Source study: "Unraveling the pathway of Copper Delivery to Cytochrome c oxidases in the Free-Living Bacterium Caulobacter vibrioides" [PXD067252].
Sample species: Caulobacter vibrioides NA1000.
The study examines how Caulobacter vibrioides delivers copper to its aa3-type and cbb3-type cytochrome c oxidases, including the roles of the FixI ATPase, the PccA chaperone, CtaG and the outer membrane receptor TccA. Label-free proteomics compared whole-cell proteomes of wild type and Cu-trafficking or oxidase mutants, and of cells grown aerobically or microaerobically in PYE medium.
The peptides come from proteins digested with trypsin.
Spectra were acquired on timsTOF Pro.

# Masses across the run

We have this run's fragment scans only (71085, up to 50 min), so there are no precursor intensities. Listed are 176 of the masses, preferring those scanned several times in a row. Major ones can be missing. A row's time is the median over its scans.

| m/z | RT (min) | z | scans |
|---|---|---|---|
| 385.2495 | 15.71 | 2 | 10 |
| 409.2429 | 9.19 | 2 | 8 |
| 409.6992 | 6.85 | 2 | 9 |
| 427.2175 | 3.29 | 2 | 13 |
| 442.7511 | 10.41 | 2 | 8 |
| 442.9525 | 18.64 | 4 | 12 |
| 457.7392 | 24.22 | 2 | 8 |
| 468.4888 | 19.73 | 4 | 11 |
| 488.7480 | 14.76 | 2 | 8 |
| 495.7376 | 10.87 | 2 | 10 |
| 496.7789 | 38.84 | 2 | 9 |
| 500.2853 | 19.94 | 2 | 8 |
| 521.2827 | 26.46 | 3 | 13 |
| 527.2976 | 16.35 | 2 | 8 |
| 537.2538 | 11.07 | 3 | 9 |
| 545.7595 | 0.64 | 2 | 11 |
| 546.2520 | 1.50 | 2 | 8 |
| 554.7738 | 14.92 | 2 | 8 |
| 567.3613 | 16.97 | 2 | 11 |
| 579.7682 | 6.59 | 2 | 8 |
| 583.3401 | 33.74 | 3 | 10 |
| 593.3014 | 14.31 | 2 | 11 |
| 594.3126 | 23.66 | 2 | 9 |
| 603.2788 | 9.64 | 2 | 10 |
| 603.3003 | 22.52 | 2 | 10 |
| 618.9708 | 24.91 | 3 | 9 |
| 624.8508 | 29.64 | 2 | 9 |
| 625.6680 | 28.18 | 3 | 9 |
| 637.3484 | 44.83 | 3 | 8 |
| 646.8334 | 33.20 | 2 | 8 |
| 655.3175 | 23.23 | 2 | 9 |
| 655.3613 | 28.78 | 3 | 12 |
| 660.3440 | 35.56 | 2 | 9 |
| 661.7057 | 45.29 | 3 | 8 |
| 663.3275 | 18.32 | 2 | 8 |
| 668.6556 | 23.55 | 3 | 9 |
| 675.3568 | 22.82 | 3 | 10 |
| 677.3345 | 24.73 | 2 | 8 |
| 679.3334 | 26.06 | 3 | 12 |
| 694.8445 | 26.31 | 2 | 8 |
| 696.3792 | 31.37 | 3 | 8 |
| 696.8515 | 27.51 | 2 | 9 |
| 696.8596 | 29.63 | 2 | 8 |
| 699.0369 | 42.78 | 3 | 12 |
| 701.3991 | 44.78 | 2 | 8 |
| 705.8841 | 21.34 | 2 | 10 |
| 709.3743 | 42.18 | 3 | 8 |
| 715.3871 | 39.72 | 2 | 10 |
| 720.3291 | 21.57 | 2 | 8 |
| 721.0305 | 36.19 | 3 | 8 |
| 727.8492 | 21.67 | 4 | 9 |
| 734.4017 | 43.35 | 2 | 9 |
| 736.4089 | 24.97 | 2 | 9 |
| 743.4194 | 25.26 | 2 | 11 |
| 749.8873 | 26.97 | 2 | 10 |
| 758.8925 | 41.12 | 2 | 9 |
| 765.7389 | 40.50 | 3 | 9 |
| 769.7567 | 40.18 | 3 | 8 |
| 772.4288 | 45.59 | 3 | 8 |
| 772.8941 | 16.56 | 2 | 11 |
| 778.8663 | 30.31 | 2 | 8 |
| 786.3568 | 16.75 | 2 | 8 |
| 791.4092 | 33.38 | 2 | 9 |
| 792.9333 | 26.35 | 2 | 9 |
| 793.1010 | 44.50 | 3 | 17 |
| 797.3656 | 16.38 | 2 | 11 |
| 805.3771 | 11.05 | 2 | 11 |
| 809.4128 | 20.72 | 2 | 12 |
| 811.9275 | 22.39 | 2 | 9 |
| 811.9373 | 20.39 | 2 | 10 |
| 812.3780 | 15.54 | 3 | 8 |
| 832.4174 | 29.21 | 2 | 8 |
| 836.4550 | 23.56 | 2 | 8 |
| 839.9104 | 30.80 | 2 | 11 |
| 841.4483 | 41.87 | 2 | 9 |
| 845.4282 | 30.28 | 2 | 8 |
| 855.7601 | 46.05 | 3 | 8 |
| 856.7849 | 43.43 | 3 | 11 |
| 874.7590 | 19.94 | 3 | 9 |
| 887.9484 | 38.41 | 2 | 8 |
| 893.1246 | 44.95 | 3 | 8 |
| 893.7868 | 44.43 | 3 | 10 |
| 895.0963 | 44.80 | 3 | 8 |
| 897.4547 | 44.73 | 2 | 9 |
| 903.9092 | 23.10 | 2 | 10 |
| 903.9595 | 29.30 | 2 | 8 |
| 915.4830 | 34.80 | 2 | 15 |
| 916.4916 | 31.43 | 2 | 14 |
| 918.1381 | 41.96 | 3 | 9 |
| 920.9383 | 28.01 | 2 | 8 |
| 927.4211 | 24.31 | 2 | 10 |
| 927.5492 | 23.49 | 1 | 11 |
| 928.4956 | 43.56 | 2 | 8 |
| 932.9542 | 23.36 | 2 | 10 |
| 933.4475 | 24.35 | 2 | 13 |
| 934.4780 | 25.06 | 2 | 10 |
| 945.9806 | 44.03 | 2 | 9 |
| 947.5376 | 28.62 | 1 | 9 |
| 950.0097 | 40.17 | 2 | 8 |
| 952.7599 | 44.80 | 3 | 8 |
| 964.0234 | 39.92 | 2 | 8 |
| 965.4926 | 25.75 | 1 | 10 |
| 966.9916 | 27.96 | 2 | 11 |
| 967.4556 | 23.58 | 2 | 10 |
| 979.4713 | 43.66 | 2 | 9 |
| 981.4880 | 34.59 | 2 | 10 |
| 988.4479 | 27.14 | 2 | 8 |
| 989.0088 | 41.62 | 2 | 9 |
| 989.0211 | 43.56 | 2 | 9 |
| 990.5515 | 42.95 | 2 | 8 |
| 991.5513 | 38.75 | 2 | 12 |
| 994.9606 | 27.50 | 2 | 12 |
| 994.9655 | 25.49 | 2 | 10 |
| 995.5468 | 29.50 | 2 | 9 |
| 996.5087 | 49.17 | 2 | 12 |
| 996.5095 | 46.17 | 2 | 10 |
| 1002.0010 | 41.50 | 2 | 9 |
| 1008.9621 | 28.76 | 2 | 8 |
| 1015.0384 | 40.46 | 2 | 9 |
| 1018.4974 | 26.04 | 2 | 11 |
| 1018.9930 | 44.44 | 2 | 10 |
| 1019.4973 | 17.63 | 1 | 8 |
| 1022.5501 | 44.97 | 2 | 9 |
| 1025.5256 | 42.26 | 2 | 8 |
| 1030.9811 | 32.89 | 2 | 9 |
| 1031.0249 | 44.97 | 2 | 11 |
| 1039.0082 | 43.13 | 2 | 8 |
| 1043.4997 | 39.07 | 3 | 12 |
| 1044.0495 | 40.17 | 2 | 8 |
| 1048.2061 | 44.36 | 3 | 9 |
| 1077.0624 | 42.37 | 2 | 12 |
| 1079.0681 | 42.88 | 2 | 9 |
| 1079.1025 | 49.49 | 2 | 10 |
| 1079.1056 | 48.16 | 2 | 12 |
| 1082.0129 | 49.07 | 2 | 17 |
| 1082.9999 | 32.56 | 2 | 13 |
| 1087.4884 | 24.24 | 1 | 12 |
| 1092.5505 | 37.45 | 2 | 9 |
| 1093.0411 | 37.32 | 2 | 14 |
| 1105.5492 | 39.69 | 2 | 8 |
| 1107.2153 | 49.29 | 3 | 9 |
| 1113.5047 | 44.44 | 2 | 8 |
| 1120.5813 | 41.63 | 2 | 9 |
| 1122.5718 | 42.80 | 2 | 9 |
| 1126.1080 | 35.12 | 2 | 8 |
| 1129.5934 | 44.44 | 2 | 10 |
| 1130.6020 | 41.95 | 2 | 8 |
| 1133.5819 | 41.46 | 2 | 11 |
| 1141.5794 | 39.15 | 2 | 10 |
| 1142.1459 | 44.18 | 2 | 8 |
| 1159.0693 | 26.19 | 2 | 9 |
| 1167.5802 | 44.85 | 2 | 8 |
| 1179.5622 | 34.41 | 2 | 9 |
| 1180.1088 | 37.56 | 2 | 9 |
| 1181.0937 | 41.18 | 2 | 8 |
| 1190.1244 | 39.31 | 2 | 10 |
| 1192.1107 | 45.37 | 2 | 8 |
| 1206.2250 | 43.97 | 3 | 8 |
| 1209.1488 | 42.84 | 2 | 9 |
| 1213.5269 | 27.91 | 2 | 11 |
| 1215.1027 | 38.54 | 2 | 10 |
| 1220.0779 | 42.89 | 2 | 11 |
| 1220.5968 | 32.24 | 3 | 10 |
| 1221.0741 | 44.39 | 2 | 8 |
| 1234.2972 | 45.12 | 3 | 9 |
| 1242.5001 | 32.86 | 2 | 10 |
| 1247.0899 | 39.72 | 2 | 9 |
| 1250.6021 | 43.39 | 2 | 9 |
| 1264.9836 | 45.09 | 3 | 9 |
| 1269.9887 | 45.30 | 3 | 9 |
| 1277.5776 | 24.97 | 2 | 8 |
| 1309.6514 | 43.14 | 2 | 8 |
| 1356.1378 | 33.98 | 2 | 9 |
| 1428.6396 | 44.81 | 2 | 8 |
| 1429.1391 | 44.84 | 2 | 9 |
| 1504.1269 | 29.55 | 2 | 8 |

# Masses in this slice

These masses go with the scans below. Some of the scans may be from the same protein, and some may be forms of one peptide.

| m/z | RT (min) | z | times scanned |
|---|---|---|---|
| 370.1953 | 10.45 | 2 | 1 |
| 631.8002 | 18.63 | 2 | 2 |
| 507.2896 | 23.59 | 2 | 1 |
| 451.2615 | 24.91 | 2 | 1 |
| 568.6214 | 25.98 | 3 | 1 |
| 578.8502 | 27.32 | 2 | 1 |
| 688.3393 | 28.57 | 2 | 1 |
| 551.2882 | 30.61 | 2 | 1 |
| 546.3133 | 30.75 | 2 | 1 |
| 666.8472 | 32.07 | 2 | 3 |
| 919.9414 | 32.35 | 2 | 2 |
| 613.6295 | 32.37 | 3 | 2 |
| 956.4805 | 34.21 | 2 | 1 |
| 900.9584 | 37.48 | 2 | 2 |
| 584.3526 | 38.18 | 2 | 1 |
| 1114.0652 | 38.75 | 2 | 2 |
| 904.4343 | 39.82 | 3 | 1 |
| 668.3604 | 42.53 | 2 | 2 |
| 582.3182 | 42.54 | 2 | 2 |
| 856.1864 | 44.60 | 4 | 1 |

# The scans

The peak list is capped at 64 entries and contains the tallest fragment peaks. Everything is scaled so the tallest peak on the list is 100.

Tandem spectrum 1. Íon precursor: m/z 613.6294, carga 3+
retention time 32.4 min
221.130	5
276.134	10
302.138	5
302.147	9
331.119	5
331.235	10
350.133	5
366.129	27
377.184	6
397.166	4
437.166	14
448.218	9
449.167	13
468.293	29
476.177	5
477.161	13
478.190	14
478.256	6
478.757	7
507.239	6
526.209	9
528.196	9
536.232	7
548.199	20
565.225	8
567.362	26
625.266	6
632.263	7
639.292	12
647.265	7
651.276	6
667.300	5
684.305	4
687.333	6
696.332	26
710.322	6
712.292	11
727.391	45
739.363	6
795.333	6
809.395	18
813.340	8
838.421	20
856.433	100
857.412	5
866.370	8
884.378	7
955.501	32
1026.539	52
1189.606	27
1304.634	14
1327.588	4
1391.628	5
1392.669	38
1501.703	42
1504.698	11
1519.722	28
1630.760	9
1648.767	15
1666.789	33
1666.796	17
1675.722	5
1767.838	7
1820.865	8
Peptide call: ATFQSDYAVEC[Carbamidomethyl]VHIAK
Estimated confidence: 99%
Ions assigned:
| m/z | ion |
|---|---|
| 331.24 | y3 |
| 468.29 | y4 |
| 567.36 | y5 |
| 727.39 | y6 |
| 856.43 | y7 |
| 955.50 | y8 |
| 478.26 | y8^2+ |
| 1026.54 | y9 |
| 1189.61 | y10 |
| 1304.63 | y11 |
| 696.33 | y12^2+ |
| 1519.72 | y13 |
| 1666.79 | y14 |
| 1767.84 | y15 |
| 448.22 | b4 |
| 813.34 | b7 |
| 884.38 | b8 |
| 838.42 | y7-H2O |
| 687.33 | y12-H2O^2+ |
| 1501.70 | y13-H2O |
| 1648.77 | y14-H2O |
| 302.15 | b3-H2O |
| 632.26 | b6-H2O |
| 795.33 | b7-H2O |
| 866.37 | b8-H2O |
| 276.13 | internal FQ |
| 350.13 | internal DYA |
| 366.13 | internal SDY |
| 377.18 | internal TFQ |
| 397.17 | internal C[Carbamidomethyl]VH |
| 437.17 | internal SDYA |
| 478.19 | internal FQSD |
| 526.21 | internal EC[Carbamidomethyl]VH |
| 478.76 | y8^2+ 13C |

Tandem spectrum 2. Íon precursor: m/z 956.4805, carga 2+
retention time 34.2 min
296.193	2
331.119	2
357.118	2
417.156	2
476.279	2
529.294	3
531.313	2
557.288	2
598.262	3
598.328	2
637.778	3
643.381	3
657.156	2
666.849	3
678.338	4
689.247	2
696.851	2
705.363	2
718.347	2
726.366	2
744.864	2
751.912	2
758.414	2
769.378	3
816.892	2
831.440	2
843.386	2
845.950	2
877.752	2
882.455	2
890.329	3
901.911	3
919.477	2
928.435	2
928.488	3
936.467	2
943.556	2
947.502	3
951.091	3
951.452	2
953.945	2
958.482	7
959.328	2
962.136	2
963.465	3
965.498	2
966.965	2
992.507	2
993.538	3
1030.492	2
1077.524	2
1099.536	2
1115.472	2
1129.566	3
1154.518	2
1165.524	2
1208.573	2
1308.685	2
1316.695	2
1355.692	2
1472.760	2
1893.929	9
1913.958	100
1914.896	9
Peptide call: LLSENPEHYADAAVAGVR
Estimated confidence: 90%
Ions assigned:
| m/z | ion |
|---|---|
| 643.38 | y7 |
| 758.41 | y8 |
| 992.51 | y10 |
| 1129.57 | y11 |
| 678.34 | y13^2+ |
| 843.39 | y16^2+ |
| 557.29 | b5 |
| 1154.52 | b10 |
| 296.19 | b3-H2O |
| 529.29 | a5 |

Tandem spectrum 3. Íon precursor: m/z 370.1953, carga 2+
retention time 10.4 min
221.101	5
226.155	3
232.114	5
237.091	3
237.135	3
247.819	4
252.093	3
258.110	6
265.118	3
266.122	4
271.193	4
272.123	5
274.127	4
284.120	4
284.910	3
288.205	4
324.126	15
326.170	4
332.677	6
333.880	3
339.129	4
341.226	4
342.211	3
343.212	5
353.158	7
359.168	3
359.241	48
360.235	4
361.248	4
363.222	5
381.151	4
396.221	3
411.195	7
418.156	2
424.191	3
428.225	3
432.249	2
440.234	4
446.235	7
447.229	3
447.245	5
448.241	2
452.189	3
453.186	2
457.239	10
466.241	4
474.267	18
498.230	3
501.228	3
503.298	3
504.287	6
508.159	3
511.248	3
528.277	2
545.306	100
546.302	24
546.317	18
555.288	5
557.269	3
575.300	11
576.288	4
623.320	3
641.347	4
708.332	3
Peptide call: GHADALR
Estimated confidence: 95%
Ions assigned:
| m/z | ion |
|---|---|
| 288.21 | y2 |
| 359.24 | y3 |
| 474.27 | y4 |
| 545.31 | y5 |
| 266.12 | b3 |
| 381.15 | b4 |
| 452.19 | b5 |
| 342.21 | y3-NH3 |
| 457.24 | y4-NH3 |
| 528.28 | y5-NH3 |
| 332.68 | y6-H2O^2+ |
| 353.16 | a4 |
| 424.19 | a5 |
| 258.11 | internal ADA |

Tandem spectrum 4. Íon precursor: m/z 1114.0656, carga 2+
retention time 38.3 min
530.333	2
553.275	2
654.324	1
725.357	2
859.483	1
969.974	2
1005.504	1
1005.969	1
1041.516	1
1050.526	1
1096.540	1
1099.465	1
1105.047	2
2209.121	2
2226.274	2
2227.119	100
Peptide call: SVGATHTAFVMEHTIDQLAAK
Estimated confidence: 90%
Ions assigned:
| m/z | ion |
|---|---|
| 530.33 | y5 |
| 859.48 | y8 |
| 553.28 | b6 |
| 654.32 | b7 |
| 725.36 | b8 |
| 969.97 | b18^2+ |
| 1005.50 | b19^2+ |
| 1105.05 | prec-H2O^2+ |
| 2227.12 | prec |

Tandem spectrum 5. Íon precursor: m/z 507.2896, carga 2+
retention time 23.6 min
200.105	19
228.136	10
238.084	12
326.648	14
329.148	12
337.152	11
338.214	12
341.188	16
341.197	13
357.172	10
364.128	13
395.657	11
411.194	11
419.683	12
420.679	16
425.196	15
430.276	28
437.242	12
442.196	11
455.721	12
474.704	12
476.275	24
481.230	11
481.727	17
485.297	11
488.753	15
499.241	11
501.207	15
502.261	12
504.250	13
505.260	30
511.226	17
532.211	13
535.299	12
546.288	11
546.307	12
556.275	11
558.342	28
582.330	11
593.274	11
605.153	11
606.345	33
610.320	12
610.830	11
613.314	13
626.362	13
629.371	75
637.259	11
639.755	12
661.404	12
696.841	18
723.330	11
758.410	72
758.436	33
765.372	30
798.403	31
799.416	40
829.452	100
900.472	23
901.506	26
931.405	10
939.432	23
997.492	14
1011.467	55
Peptide call: LAAEAQAALR
Estimated confidence: 99%
Ions assigned:
| m/z | ion |
|---|---|
| 430.28 | y4 |
| 558.34 | y5 |
| 629.37 | y6 |
| 758.41 | y7 |
| 829.45 | y8 |
| 900.47 | y9 |

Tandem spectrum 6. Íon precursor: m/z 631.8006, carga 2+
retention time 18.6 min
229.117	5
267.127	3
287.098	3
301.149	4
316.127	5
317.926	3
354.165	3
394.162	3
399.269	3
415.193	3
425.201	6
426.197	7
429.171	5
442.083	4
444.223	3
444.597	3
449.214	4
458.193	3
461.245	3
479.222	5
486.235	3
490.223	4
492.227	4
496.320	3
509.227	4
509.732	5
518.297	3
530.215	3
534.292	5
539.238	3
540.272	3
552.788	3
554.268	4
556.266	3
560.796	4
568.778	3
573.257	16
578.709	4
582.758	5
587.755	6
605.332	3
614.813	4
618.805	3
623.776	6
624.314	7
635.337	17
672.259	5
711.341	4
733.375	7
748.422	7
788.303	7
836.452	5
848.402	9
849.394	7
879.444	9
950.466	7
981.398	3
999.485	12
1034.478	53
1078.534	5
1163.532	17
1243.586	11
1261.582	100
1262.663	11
Peptide call: VEWDEEKAEK
Estimated confidence: 99%
Ions assigned:
| m/z | ion |
|---|---|
| 733.38 | y6 |
| 848.40 | y7 |
| 1034.48 | y8 |
| 1163.53 | y9 |
| 229.12 | b2 |
| 415.19 | b3 |
| 530.22 | b4 |
| 788.30 | b6 |
| 509.23 | y8-NH3^2+ |
| 573.26 | y9-H2O^2+ |
| 509.73 | y8-NH3^2+ 13C |

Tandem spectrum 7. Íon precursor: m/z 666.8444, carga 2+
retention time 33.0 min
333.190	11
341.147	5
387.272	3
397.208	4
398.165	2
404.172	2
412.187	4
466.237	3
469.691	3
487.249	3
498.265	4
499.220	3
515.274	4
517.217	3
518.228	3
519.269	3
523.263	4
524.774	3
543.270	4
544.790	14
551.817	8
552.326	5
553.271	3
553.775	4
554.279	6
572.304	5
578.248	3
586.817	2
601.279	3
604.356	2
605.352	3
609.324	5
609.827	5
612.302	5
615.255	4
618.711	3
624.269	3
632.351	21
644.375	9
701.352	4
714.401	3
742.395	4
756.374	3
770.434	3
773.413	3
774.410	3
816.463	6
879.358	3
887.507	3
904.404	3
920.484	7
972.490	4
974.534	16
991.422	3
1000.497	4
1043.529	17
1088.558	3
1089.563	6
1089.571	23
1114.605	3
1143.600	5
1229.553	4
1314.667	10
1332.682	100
Peptide call: DDKSAIDGVVWK
Estimated confidence: 99%
Ions assigned:
| m/z | ion |
|---|---|
| 333.19 | y2 |
| 816.46 | y7 |
| 887.51 | y8 |
| 974.53 | y9 |
| 551.82 | y10^2+ |
| 609.32 | y11^2+ |
| 517.22 | b5 |
| 1000.50 | b10 |
| 341.15 | b3-H2O |
| 499.22 | b5-H2O |
| 612.30 | b6-H2O |
| 1332.68 | prec |
| 609.83 | y11^2+ 13C |

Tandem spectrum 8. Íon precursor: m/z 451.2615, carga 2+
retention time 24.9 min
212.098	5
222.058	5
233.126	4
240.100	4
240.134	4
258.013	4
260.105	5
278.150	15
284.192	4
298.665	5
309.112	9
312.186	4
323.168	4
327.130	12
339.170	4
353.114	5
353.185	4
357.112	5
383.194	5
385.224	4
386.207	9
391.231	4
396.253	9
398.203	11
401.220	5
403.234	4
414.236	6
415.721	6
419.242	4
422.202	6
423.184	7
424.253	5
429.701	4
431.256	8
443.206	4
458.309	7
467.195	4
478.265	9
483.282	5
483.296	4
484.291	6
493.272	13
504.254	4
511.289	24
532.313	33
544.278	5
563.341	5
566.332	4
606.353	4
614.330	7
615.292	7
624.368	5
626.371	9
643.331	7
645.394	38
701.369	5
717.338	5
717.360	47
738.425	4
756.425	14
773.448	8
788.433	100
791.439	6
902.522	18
Peptide call: IVT[Dehydrated]QSIMK
Estimated confidence: 80%
Competing matches: other, 20%
Ions assigned:
| m/z | ion |
|---|---|
| 278.15 | y2 |
| 391.23 | y3 |
| 478.27 | y4 |
| 788.43 | y7 |
| 424.25 | b4 |
| 511.29 | b5 |
| 624.37 | b6 |
| 386.21 | y7-NH3^2+ |
| 493.27 | b5-H2O |
| 606.35 | b6-H2O |
| 398.20 | internal VT[Dehydrated]QS |

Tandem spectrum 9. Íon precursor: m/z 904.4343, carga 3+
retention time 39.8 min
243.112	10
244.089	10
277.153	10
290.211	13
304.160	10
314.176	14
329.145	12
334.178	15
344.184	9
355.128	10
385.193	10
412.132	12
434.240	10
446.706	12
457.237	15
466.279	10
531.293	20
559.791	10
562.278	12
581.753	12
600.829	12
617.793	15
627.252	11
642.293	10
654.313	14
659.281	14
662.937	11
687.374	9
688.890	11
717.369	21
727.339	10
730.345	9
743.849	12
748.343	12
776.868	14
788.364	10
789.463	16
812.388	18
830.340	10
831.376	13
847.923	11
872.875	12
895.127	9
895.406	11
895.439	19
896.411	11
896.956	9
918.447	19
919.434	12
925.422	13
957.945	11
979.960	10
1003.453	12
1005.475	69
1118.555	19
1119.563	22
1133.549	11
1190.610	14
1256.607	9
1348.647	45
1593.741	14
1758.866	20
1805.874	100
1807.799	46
Peptide call: LYANGNMGAQLTGGSSAISNSWDQLR
Estimated confidence: 90%
Ions assigned:
| m/z | ion |
|---|---|
| 531.29 | y4 |
| 717.37 | y5 |
| 918.45 | y7 |
| 1005.48 | y8 |
| 1118.56 | y9 |
| 559.79 | y9^2+ |
| 812.39 | y24^3+ |
| 277.15 | b2 |
| 1133.55 | b11 |
| 1348.65 | b14 |
| 1593.74 | b17 |
| 730.35 | y14-H2O^2+ |
| 1003.45 | b10-NH3 |
| 1119.56 | y9 13C |

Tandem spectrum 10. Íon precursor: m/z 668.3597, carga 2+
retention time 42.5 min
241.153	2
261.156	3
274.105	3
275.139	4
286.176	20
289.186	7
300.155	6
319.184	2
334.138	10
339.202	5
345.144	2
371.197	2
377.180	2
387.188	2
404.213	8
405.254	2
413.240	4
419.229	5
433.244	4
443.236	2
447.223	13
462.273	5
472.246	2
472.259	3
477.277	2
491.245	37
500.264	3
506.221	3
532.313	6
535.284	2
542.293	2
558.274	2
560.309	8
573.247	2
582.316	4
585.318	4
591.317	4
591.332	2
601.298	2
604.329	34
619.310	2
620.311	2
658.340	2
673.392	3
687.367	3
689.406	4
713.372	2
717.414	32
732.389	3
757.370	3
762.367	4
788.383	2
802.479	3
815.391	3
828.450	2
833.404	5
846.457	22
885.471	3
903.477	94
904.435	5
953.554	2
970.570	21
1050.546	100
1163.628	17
Peptide call: TAIFGELLSDAAK
Estimated confidence: 99%
Ions assigned:
| m/z | ion |
|---|---|
| 289.19 | y3 |
| 404.21 | y4 |
| 491.25 | y5 |
| 604.33 | y6 |
| 717.41 | y7 |
| 846.46 | y8 |
| 903.48 | y9 |
| 1050.55 | y10 |
| 1163.63 | y11 |
| 582.32 | y11^2+ |
| 286.18 | b3 |
| 433.24 | b4 |
| 619.31 | b6 |
| 732.39 | b7 |
| 387.19 | y4-NH3 |
| 828.45 | y8-H2O |
| 885.47 | y9-H2O |
| 443.24 | y9-H2O^2+ |
| 472.26 | b5-H2O |
| 601.30 | b6-H2O |
| 591.32 | a6 |
| 274.11 | internal SDA |
| 300.16 | internal GEL |
| 334.14 | internal FGE |
| 413.24 | internal GELL |
| 447.22 | internal IFGE |

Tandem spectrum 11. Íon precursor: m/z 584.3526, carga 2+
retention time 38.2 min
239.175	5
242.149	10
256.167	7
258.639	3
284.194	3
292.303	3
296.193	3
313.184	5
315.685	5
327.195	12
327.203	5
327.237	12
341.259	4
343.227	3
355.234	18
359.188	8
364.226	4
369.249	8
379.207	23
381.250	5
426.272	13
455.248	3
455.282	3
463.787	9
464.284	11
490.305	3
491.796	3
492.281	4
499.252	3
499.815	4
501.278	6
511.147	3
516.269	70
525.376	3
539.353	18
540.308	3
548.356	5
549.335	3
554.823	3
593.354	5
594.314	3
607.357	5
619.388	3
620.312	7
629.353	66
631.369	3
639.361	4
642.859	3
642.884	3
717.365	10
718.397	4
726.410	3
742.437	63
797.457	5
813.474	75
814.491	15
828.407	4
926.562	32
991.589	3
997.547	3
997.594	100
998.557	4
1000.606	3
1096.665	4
Peptide call: AVAIALLHGFR
Estimated confidence: 99%
Ions assigned:
| m/z | ion |
|---|---|
| 379.21 | y3 |
| 516.27 | y4 |
| 629.35 | y5 |
| 742.44 | y6 |
| 813.47 | y7 |
| 926.56 | y8 |
| 463.79 | y8^2+ |
| 997.59 | y9 |
| 1096.67 | y10 |
| 242.15 | b3 |
| 355.23 | b4 |
| 426.27 | b5 |
| 539.35 | b6 |
| 256.17 | internal AIA |
| 369.25 | internal AIAL |

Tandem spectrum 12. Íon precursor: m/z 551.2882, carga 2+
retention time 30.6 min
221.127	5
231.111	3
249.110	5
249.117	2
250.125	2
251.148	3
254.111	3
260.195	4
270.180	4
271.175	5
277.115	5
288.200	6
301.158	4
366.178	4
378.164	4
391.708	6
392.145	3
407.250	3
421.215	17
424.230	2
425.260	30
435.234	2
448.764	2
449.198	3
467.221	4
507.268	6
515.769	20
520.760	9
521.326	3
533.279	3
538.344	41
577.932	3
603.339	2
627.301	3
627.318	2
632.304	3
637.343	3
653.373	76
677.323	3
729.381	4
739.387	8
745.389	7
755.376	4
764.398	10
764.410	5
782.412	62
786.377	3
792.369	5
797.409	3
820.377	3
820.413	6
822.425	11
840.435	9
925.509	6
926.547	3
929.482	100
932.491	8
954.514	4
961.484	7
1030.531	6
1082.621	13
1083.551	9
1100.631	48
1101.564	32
Peptide call: ATFEDLHLR
Estimated confidence: 99%
Ions assigned:
| m/z | ion |
|---|---|
| 288.20 | y2 |
| 425.26 | y3 |
| 538.34 | y4 |
| 653.37 | y5 |
| 782.41 | y6 |
| 391.71 | y6^2+ |
| 929.48 | y7 |
| 1030.53 | y8 |
| 515.77 | y8^2+ |
| 449.20 | b4 |
| 677.32 | b6 |
| 271.18 | y2-NH3 |
| 407.25 | y3-H2O |
| 521.33 | y4-NH3 |
| 764.41 | y6-H2O |
| 1101.56 | prec |
| 251.15 | internal LH |
| 277.12 | internal FE |
| 366.18 | internal DLH |
| 378.16 | internal TFE |
| 392.15 | internal FED |

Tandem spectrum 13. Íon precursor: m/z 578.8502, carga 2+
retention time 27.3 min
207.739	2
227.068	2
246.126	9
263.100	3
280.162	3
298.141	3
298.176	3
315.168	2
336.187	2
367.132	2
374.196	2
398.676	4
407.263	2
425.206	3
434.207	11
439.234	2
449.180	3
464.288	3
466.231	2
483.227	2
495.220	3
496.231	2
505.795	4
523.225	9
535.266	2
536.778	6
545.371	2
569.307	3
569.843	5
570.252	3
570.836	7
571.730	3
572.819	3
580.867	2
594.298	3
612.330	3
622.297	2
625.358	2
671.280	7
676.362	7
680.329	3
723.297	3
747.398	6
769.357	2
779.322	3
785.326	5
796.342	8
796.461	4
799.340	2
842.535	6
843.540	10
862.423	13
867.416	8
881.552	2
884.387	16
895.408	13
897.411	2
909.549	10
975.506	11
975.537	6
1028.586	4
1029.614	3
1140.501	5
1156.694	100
Peptide call: KGEPTVLAITK
Estimated confidence: 90%
Ions assigned:
| m/z | ion |
|---|---|
| 545.37 | y5 |
| 842.54 | y8 |
| 1028.59 | y10 |
| 315.17 | b3 |
| 612.33 | b6 |
| 796.46 | b8 |
| 909.55 | b9 |
| 505.80 | b10^2+ |
| 298.14 | b3-NH3 |
| 496.23 | b5-NH3 |
| 881.55 | a9 |
| 569.84 | prec-H2O^2+ |
| 1156.69 | prec |

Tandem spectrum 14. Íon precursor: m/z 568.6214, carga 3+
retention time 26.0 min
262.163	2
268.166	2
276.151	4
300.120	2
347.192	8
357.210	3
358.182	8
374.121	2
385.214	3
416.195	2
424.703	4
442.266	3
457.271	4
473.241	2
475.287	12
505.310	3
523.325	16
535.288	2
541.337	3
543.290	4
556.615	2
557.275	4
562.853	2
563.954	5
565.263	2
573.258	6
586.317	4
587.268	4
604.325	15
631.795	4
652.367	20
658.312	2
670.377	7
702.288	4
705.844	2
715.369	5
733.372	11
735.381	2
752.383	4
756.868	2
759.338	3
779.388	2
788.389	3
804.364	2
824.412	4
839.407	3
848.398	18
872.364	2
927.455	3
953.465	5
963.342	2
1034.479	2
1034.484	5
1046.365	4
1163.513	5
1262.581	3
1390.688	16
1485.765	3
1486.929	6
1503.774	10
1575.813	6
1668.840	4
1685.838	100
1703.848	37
Against scan 6, the neutral mass is about 441.26 Da heavier. The peaks in common include scan 6's y6, y7, y8 and y9. Moved by the same mass: scan 6's b2 to 670.38 (b6 here).
Peptide call: EALKVEWDEEKAEK
Estimated confidence: 99%
Ions assigned:
| m/z | ion |
|---|---|
| 276.15 | y2 |
| 347.19 | y3 |
| 475.29 | y4 |
| 604.33 | y5 |
| 733.37 | y6 |
| 848.40 | y7 |
| 424.70 | y7^2+ |
| 1034.48 | y8 |
| 1163.51 | y9 |
| 1262.58 | y10 |
| 631.80 | y10^2+ |
| 1390.69 | y11 |
| 1503.77 | y12 |
| 752.38 | y12^2+ |
| 442.27 | b4 |
| 541.34 | b5 |
| 670.38 | b6 |
| 779.39 | b13^2+ |
| 457.27 | y4-H2O |
| 586.32 | y5-H2O |
| 715.37 | y6-H2O |
| 358.18 | y6-H2O^2+ |
| 416.20 | y7-NH3^2+ |
| 573.26 | y9-H2O^2+ |
| 1485.77 | y12-H2O |
| 523.33 | b5-H2O |
| 262.16 | b5-H2O^2+ |
| 652.37 | b6-H2O |
| 953.47 | b8-H2O |
| 705.84 | b12-H2O^2+ |
| 1703.85 | prec |
| 357.21 | internal KVE |
| 374.12 | internal DEE |
| 543.29 | internal KVEW |

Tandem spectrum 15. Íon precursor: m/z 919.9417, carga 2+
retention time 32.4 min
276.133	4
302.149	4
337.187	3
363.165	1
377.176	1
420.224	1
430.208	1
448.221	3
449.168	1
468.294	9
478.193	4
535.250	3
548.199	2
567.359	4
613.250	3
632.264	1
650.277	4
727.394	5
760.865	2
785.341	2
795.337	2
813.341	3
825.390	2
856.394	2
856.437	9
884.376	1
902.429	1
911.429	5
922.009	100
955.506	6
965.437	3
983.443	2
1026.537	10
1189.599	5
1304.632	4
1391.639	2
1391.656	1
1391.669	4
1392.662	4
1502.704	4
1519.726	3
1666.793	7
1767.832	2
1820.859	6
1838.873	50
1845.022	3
Same neutral mass as scan 1, in a different charge state and at about the same time. Shared peaks include scan 1's y7, y8, y9, y10, y11, y13, y14 and y15.
Peptide call: ATFQSDYAVEC[Carbamidomethyl]VHIAK
Estimated confidence: 99%
Ions assigned:
| m/z | ion |
|---|---|
| 468.29 | y4 |
| 567.36 | y5 |
| 727.39 | y6 |
| 856.44 | y7 |
| 955.51 | y8 |
| 1026.54 | y9 |
| 1189.60 | y10 |
| 1304.63 | y11 |
| 1391.66 | y12 |
| 1519.73 | y13 |
| 1666.79 | y14 |
| 1767.83 | y15 |
| 448.22 | b4 |
| 535.25 | b5 |
| 650.28 | b6 |
| 813.34 | b7 |
| 884.38 | b8 |
| 983.44 | b9 |
| 1502.70 | y13-NH3 |
| 825.39 | y14-NH3^2+ |
| 302.15 | b3-H2O |
| 430.21 | b4-H2O |
| 632.26 | b6-H2O |
| 795.34 | b7-H2O |
| 965.44 | b9-H2O |
| 420.22 | a4 |
| 785.34 | a7 |
| 911.43 | prec-NH3^2+ |
| 1838.87 | prec |
| 363.17 | internal FQS |
| 478.19 | internal FQSD |

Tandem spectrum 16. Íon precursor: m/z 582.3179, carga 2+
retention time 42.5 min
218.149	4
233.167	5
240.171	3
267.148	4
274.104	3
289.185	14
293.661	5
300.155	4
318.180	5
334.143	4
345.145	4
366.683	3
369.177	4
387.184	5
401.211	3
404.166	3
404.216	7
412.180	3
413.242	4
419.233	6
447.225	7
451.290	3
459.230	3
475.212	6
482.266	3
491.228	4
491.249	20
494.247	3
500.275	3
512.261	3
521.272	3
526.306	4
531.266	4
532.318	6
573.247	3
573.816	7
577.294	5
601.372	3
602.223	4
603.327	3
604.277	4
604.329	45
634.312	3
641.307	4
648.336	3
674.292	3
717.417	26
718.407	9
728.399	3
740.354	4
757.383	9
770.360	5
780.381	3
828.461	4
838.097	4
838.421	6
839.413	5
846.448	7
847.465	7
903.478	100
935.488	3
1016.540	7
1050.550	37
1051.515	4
Compared with scan 10, the neutral mass is about 172.08 Da lighter. Recurring here: that scan's y3, y4, y5, y6, y7, y8, y9 and y10. Moved by the same mass: that scan's b6 to 447.23 (b4 here).
Peptide call: IFGELLSDAAK
Estimated confidence: 99%
Ions assigned:
| m/z | ion |
|---|---|
| 218.15 | y2 |
| 289.19 | y3 |
| 404.22 | y4 |
| 491.25 | y5 |
| 604.33 | y6 |
| 717.42 | y7 |
| 846.45 | y8 |
| 903.48 | y9 |
| 1050.55 | y10 |
| 318.18 | b3 |
| 447.23 | b4 |
| 387.18 | y4-NH3 |
| 293.66 | y6-H2O^2+ |
| 828.46 | y8-H2O |
| 233.17 | a2 |
| 573.82 | prec-NH3^2+ |
| 274.10 | internal SDA |
| 300.16 | internal GEL |
| 334.14 | internal FGE |
| 413.24 | internal GELL |

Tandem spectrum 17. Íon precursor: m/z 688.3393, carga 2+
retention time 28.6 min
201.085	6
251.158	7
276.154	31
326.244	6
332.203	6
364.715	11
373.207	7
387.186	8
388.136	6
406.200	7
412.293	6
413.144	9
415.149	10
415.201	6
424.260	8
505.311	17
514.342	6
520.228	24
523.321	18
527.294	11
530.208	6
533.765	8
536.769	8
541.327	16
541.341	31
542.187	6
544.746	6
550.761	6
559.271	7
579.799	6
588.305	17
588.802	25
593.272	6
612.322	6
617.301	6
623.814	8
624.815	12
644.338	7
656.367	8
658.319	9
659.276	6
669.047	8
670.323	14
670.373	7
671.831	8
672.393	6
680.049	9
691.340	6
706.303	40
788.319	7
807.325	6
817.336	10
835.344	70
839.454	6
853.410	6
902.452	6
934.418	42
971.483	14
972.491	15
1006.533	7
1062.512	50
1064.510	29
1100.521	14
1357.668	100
Against scan 14, the neutral mass is about 328.18 Da lighter. Shared peaks include scan 14's b5, b6 and y2. Moved by the same mass: that scan's y7 to 520.23 (y4 here), y8 to 706.30 (y5 here), y9 to 835.34 (y6 here), y10 to 934.42 (y7 here), y11 to 1062.51 (y8 here).
Peptide call: EALKVEWDEEK
Estimated confidence: 99%
Ions assigned:
| m/z | ion |
|---|---|
| 276.15 | y2 |
| 520.23 | y4 |
| 706.30 | y5 |
| 835.34 | y6 |
| 934.42 | y7 |
| 1062.51 | y8 |
| 588.31 | y9^2+ |
| 623.81 | y10^2+ |
| 201.09 | b2 |
| 541.34 | b5 |
| 670.37 | b6 |
| 971.48 | b8 |
| 1100.52 | b9 |
| 550.76 | b9^2+ |
| 387.19 | y3-H2O |
| 817.34 | y6-H2O |
| 579.80 | y9-NH3^2+ |
| 424.26 | b4-H2O |
| 523.32 | b5-H2O |
| 412.29 | internal ALKV |
| 972.49 | b8 13C |

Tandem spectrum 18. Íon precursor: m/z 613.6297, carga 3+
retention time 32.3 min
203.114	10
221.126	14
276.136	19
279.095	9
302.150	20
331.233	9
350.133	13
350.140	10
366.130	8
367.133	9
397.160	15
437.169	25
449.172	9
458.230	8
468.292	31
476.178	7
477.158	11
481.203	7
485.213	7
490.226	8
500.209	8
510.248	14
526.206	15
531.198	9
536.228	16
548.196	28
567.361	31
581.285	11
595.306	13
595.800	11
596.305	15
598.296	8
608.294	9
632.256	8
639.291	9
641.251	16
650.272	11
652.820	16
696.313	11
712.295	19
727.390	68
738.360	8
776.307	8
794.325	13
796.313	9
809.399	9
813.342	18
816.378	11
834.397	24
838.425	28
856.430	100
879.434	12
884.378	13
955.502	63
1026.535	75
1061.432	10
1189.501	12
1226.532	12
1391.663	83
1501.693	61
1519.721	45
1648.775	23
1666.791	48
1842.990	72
The same precursor as scan 1 and at about the same time. The peaks in common include that scan's y4, y5, y6, y7, y8, y9, y13 and y14.
Peptide call: ATFQSDYAVEC[Carbamidomethyl]VHIAK
Estimated confidence: 99%
Ions assigned:
| m/z | ion |
|---|---|
| 331.23 | y3 |
| 468.29 | y4 |
| 567.36 | y5 |
| 727.39 | y6 |
| 856.43 | y7 |
| 955.50 | y8 |
| 1026.54 | y9 |
| 595.31 | y10^2+ |
| 652.82 | y11^2+ |
| 1391.66 | y12 |
| 1519.72 | y13 |
| 1666.79 | y14 |
| 650.27 | b6 |
| 813.34 | b7 |
| 884.38 | b8 |
| 838.43 | y7-H2O |
| 1648.78 | y14-H2O |
| 302.15 | b3-H2O |
| 796.31 | b7-NH3 |
| 276.14 | internal FQ |
| 279.10 | internal DY |
| 350.13 | internal DYA |
| 366.13 | internal SDY |
| 437.17 | internal SDYA |
| 510.25 | internal C[Carbamidomethyl]VHI |
| 526.21 | internal EC[Carbamidomethyl]VH |

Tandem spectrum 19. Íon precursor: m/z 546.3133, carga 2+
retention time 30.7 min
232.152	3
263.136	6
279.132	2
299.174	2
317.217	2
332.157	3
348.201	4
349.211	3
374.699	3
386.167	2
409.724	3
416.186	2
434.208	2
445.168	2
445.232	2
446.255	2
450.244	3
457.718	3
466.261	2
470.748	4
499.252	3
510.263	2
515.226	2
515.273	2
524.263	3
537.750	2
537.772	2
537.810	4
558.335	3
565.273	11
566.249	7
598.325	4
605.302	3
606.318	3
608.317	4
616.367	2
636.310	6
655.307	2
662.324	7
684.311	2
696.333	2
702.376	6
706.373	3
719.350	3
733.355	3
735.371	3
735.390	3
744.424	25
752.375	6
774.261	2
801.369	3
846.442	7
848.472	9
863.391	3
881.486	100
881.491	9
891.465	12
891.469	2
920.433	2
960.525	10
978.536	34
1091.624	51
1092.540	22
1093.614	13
Peptide call: LPHGAAIDAVK
Estimated confidence: 98%
Ions assigned:
| m/z | ion |
|---|---|
| 317.22 | y3 |
| 616.37 | y6 |
| 744.42 | y8 |
| 881.49 | y9 |
| 978.54 | y10 |
| 348.20 | b3 |
| 846.44 | b9 |
| 960.53 | y10-H2O |
| 1091.62 | prec |

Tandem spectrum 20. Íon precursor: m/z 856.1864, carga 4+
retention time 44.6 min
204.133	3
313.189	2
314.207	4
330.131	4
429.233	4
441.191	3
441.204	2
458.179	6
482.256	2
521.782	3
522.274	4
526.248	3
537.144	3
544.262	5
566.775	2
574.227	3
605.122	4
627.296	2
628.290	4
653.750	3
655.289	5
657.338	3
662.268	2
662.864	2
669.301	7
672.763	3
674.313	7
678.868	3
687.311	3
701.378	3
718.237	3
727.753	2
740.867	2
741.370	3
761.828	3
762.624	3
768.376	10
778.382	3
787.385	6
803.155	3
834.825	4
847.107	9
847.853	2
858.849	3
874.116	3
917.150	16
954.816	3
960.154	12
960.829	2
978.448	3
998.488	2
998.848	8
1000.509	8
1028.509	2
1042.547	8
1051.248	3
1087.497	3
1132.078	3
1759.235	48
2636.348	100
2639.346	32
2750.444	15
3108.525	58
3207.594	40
Peptide call: TLVDDEIPMNDGC[Carbamidomethyl]LRPVELVIPEGSMLRPR
Estimated confidence: 90%
Ions assigned:
| m/z | ion |
|---|---|
| 1042.55 | y9 |
| 521.78 | y9^2+ |
| 847.11 | y22^3+ |
| 2636.35 | y23 |
| 917.15 | y24^3+ |
| 960.15 | y25^3+ |
| 3108.53 | y27 |
| 3207.59 | y28 |
| 314.21 | b3 |
| 429.23 | b4 |
| 544.26 | b5 |
| 526.25 | b5-H2O |
| 655.29 | b6-H2O |
| 768.38 | b7-H2O |
| 330.13 | internal VDD |

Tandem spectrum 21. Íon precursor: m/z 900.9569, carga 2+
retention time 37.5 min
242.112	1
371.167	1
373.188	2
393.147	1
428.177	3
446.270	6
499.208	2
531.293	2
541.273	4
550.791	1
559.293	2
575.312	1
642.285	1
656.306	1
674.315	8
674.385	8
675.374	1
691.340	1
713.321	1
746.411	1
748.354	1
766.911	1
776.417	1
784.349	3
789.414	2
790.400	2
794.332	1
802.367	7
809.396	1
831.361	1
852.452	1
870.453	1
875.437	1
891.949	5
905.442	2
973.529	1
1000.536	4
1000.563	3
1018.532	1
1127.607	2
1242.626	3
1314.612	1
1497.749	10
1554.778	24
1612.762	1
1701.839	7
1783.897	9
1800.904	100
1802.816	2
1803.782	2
Peptide call: VFGPSADQPLDVEAVTR
Estimated confidence: 99%
Ions assigned:
| m/z | ion |
|---|---|
| 446.27 | y4 |
| 575.31 | y5 |
| 674.39 | y6 |
| 789.41 | y7 |
| 1127.61 | y10 |
| 1242.63 | y11 |
| 1497.75 | y14 |
| 1554.78 | y15 |
| 1701.84 | y16 |
| 559.29 | b6 |
| 674.32 | b7 |
| 802.37 | b8 |
| 541.27 | b6-H2O |
| 656.31 | b7-H2O |
| 784.35 | b8-H2O |
| 531.29 | a6 |
| 891.95 | prec-H2O^2+ |
| 1800.90 | prec |
| 242.11 | internal GPS |

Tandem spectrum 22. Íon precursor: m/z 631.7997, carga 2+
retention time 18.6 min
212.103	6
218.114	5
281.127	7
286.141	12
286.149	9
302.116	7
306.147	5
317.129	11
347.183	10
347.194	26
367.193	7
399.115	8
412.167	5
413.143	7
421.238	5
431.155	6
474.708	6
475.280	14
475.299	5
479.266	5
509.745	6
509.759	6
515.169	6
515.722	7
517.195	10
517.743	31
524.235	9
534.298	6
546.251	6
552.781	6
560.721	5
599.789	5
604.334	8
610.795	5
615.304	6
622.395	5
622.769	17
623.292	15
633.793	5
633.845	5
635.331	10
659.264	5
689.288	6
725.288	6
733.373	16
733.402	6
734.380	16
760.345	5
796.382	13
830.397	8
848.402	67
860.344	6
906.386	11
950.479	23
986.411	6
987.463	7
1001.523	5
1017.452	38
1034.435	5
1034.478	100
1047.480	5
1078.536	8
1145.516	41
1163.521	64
Same precursor as scan 6 and at about the same time. Recurring here: that scan's y6, y7, y8 and y9.
Peptide call: VEWDEEKAEK
Estimated confidence: 99%
Ions assigned:
| m/z | ion |
|---|---|
| 347.19 | y3 |
| 475.28 | y4 |
| 604.33 | y5 |
| 733.37 | y6 |
| 367.19 | y6^2+ |
| 848.40 | y7 |
| 1034.48 | y8 |
| 517.74 | y8^2+ |
| 1163.52 | y9 |
| 659.26 | b5 |
| 830.40 | y7-H2O |
| 1017.45 | y8-NH3 |
| 1145.52 | y9-H2O |
| 623.29 | prec-NH3^2+ |
| 302.12 | internal WD |
| 413.14 | internal EWD-H2O |
| 431.16 | internal EWD |

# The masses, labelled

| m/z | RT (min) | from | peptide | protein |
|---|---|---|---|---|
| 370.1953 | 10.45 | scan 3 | GHADALR | N-methylhydantoinase HyuB (A0A0H3C9T9) |
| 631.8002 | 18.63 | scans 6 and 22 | VEWDEEKAEK | Aerobic-type carbon monoxide dehydrogenase, large subunit CoxL (A0A0H3C4A2) |
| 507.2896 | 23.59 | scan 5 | LAAEAQAALR | N-methylhydantoinase HyuB (A0A0H3C9T9) |
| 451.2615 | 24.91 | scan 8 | IVT[Dehydrated]QSIMK (uncertain) | Aerobic-type carbon monoxide dehydrogenase, large subunit CoxL (A0A0H3C4A2), if the peptide is right |
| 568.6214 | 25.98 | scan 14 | EALKVEWDEEKAEK | Aerobic-type carbon monoxide dehydrogenase, large subunit CoxL (A0A0H3C4A2) |
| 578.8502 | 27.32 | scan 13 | KGEPTVLAITK | N-methylhydantoinase HyuB (A0A0H3C9T9) |
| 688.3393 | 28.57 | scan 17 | EALKVEWDEEK | Aerobic-type carbon monoxide dehydrogenase, large subunit CoxL (A0A0H3C4A2) |
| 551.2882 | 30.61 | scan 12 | ATFEDLHLR | N-methylhydantoinase HyuB (A0A0H3C9T9) |
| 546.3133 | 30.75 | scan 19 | LPHGAAIDAVK | N-methylhydantoinase HyuB (A0A0H3C9T9) |
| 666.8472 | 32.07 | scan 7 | DDKSAIDGVVWK | xseA |
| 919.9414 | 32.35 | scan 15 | ATFQSDYAVEC[Carbamidomethyl]VHIAK | Aerobic-type carbon monoxide dehydrogenase, large subunit CoxL (A0A0H3C4A2) |
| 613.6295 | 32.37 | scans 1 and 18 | ATFQSDYAVEC[Carbamidomethyl]VHIAK | Aerobic-type carbon monoxide dehydrogenase, large subunit CoxL (A0A0H3C4A2) |
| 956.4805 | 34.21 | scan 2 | LLSENPEHYADAAVAGVR | N-methylhydantoinase HyuB (A0A0H3C9T9) |
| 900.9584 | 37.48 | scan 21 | VFGPSADQPLDVEAVTR | N-methylhydantoinase HyuB (A0A0H3C9T9) |
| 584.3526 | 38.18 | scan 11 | AVAIALLHGFR | N-methylhydantoinase HyuB (A0A0H3C9T9) |
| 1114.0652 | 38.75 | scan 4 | SVGATHTAFVMEHTIDQLAAK | Aerobic-type carbon monoxide dehydrogenase, large subunit CoxL (A0A0H3C4A2) |
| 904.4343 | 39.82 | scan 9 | LYANGNMGAQLTGGSSAISNSWDQLR | Aerobic-type carbon monoxide dehydrogenase, large subunit CoxL (A0A0H3C4A2) |
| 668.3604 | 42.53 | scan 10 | TAIFGELLSDAAK | Aerobic-type carbon monoxide dehydrogenase, large subunit CoxL (A0A0H3C4A2) |
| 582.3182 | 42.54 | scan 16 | IFGELLSDAAK | Aerobic-type carbon monoxide dehydrogenase, large subunit CoxL (A0A0H3C4A2) |
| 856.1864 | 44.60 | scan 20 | TLVDDEIPMNDGC[Carbamidomethyl]LRPVELVIPEGSMLRPR | N-methylhydantoinase HyuB (A0A0H3C9T9) |

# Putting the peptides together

- Scans 1, 4, 6, 9, 10, 14, 15, 16, 17, 18 and 22: 8 peptides of Aerobic-type carbon monoxide dehydrogenase, large subunit CoxL (CCNA_00021, A0A0H3C4A2). These scans cover residues 107-132, 171-183, 284-297, 411-426 and 529-549 of its 730 residues. Scan 8 may belong here too.
- Scans 2, 3, 5, 11, 12, 13, 19, 20 and 21: 9 peptides of N-methylhydantoinase HyuB (CCNA_02454, A0A0H3C9T9). These scans cover residues 33-50, 53-63, 77-94, 154-164, 373-389, 510-519, 555-563 and 977-1006 of its 1192 residues.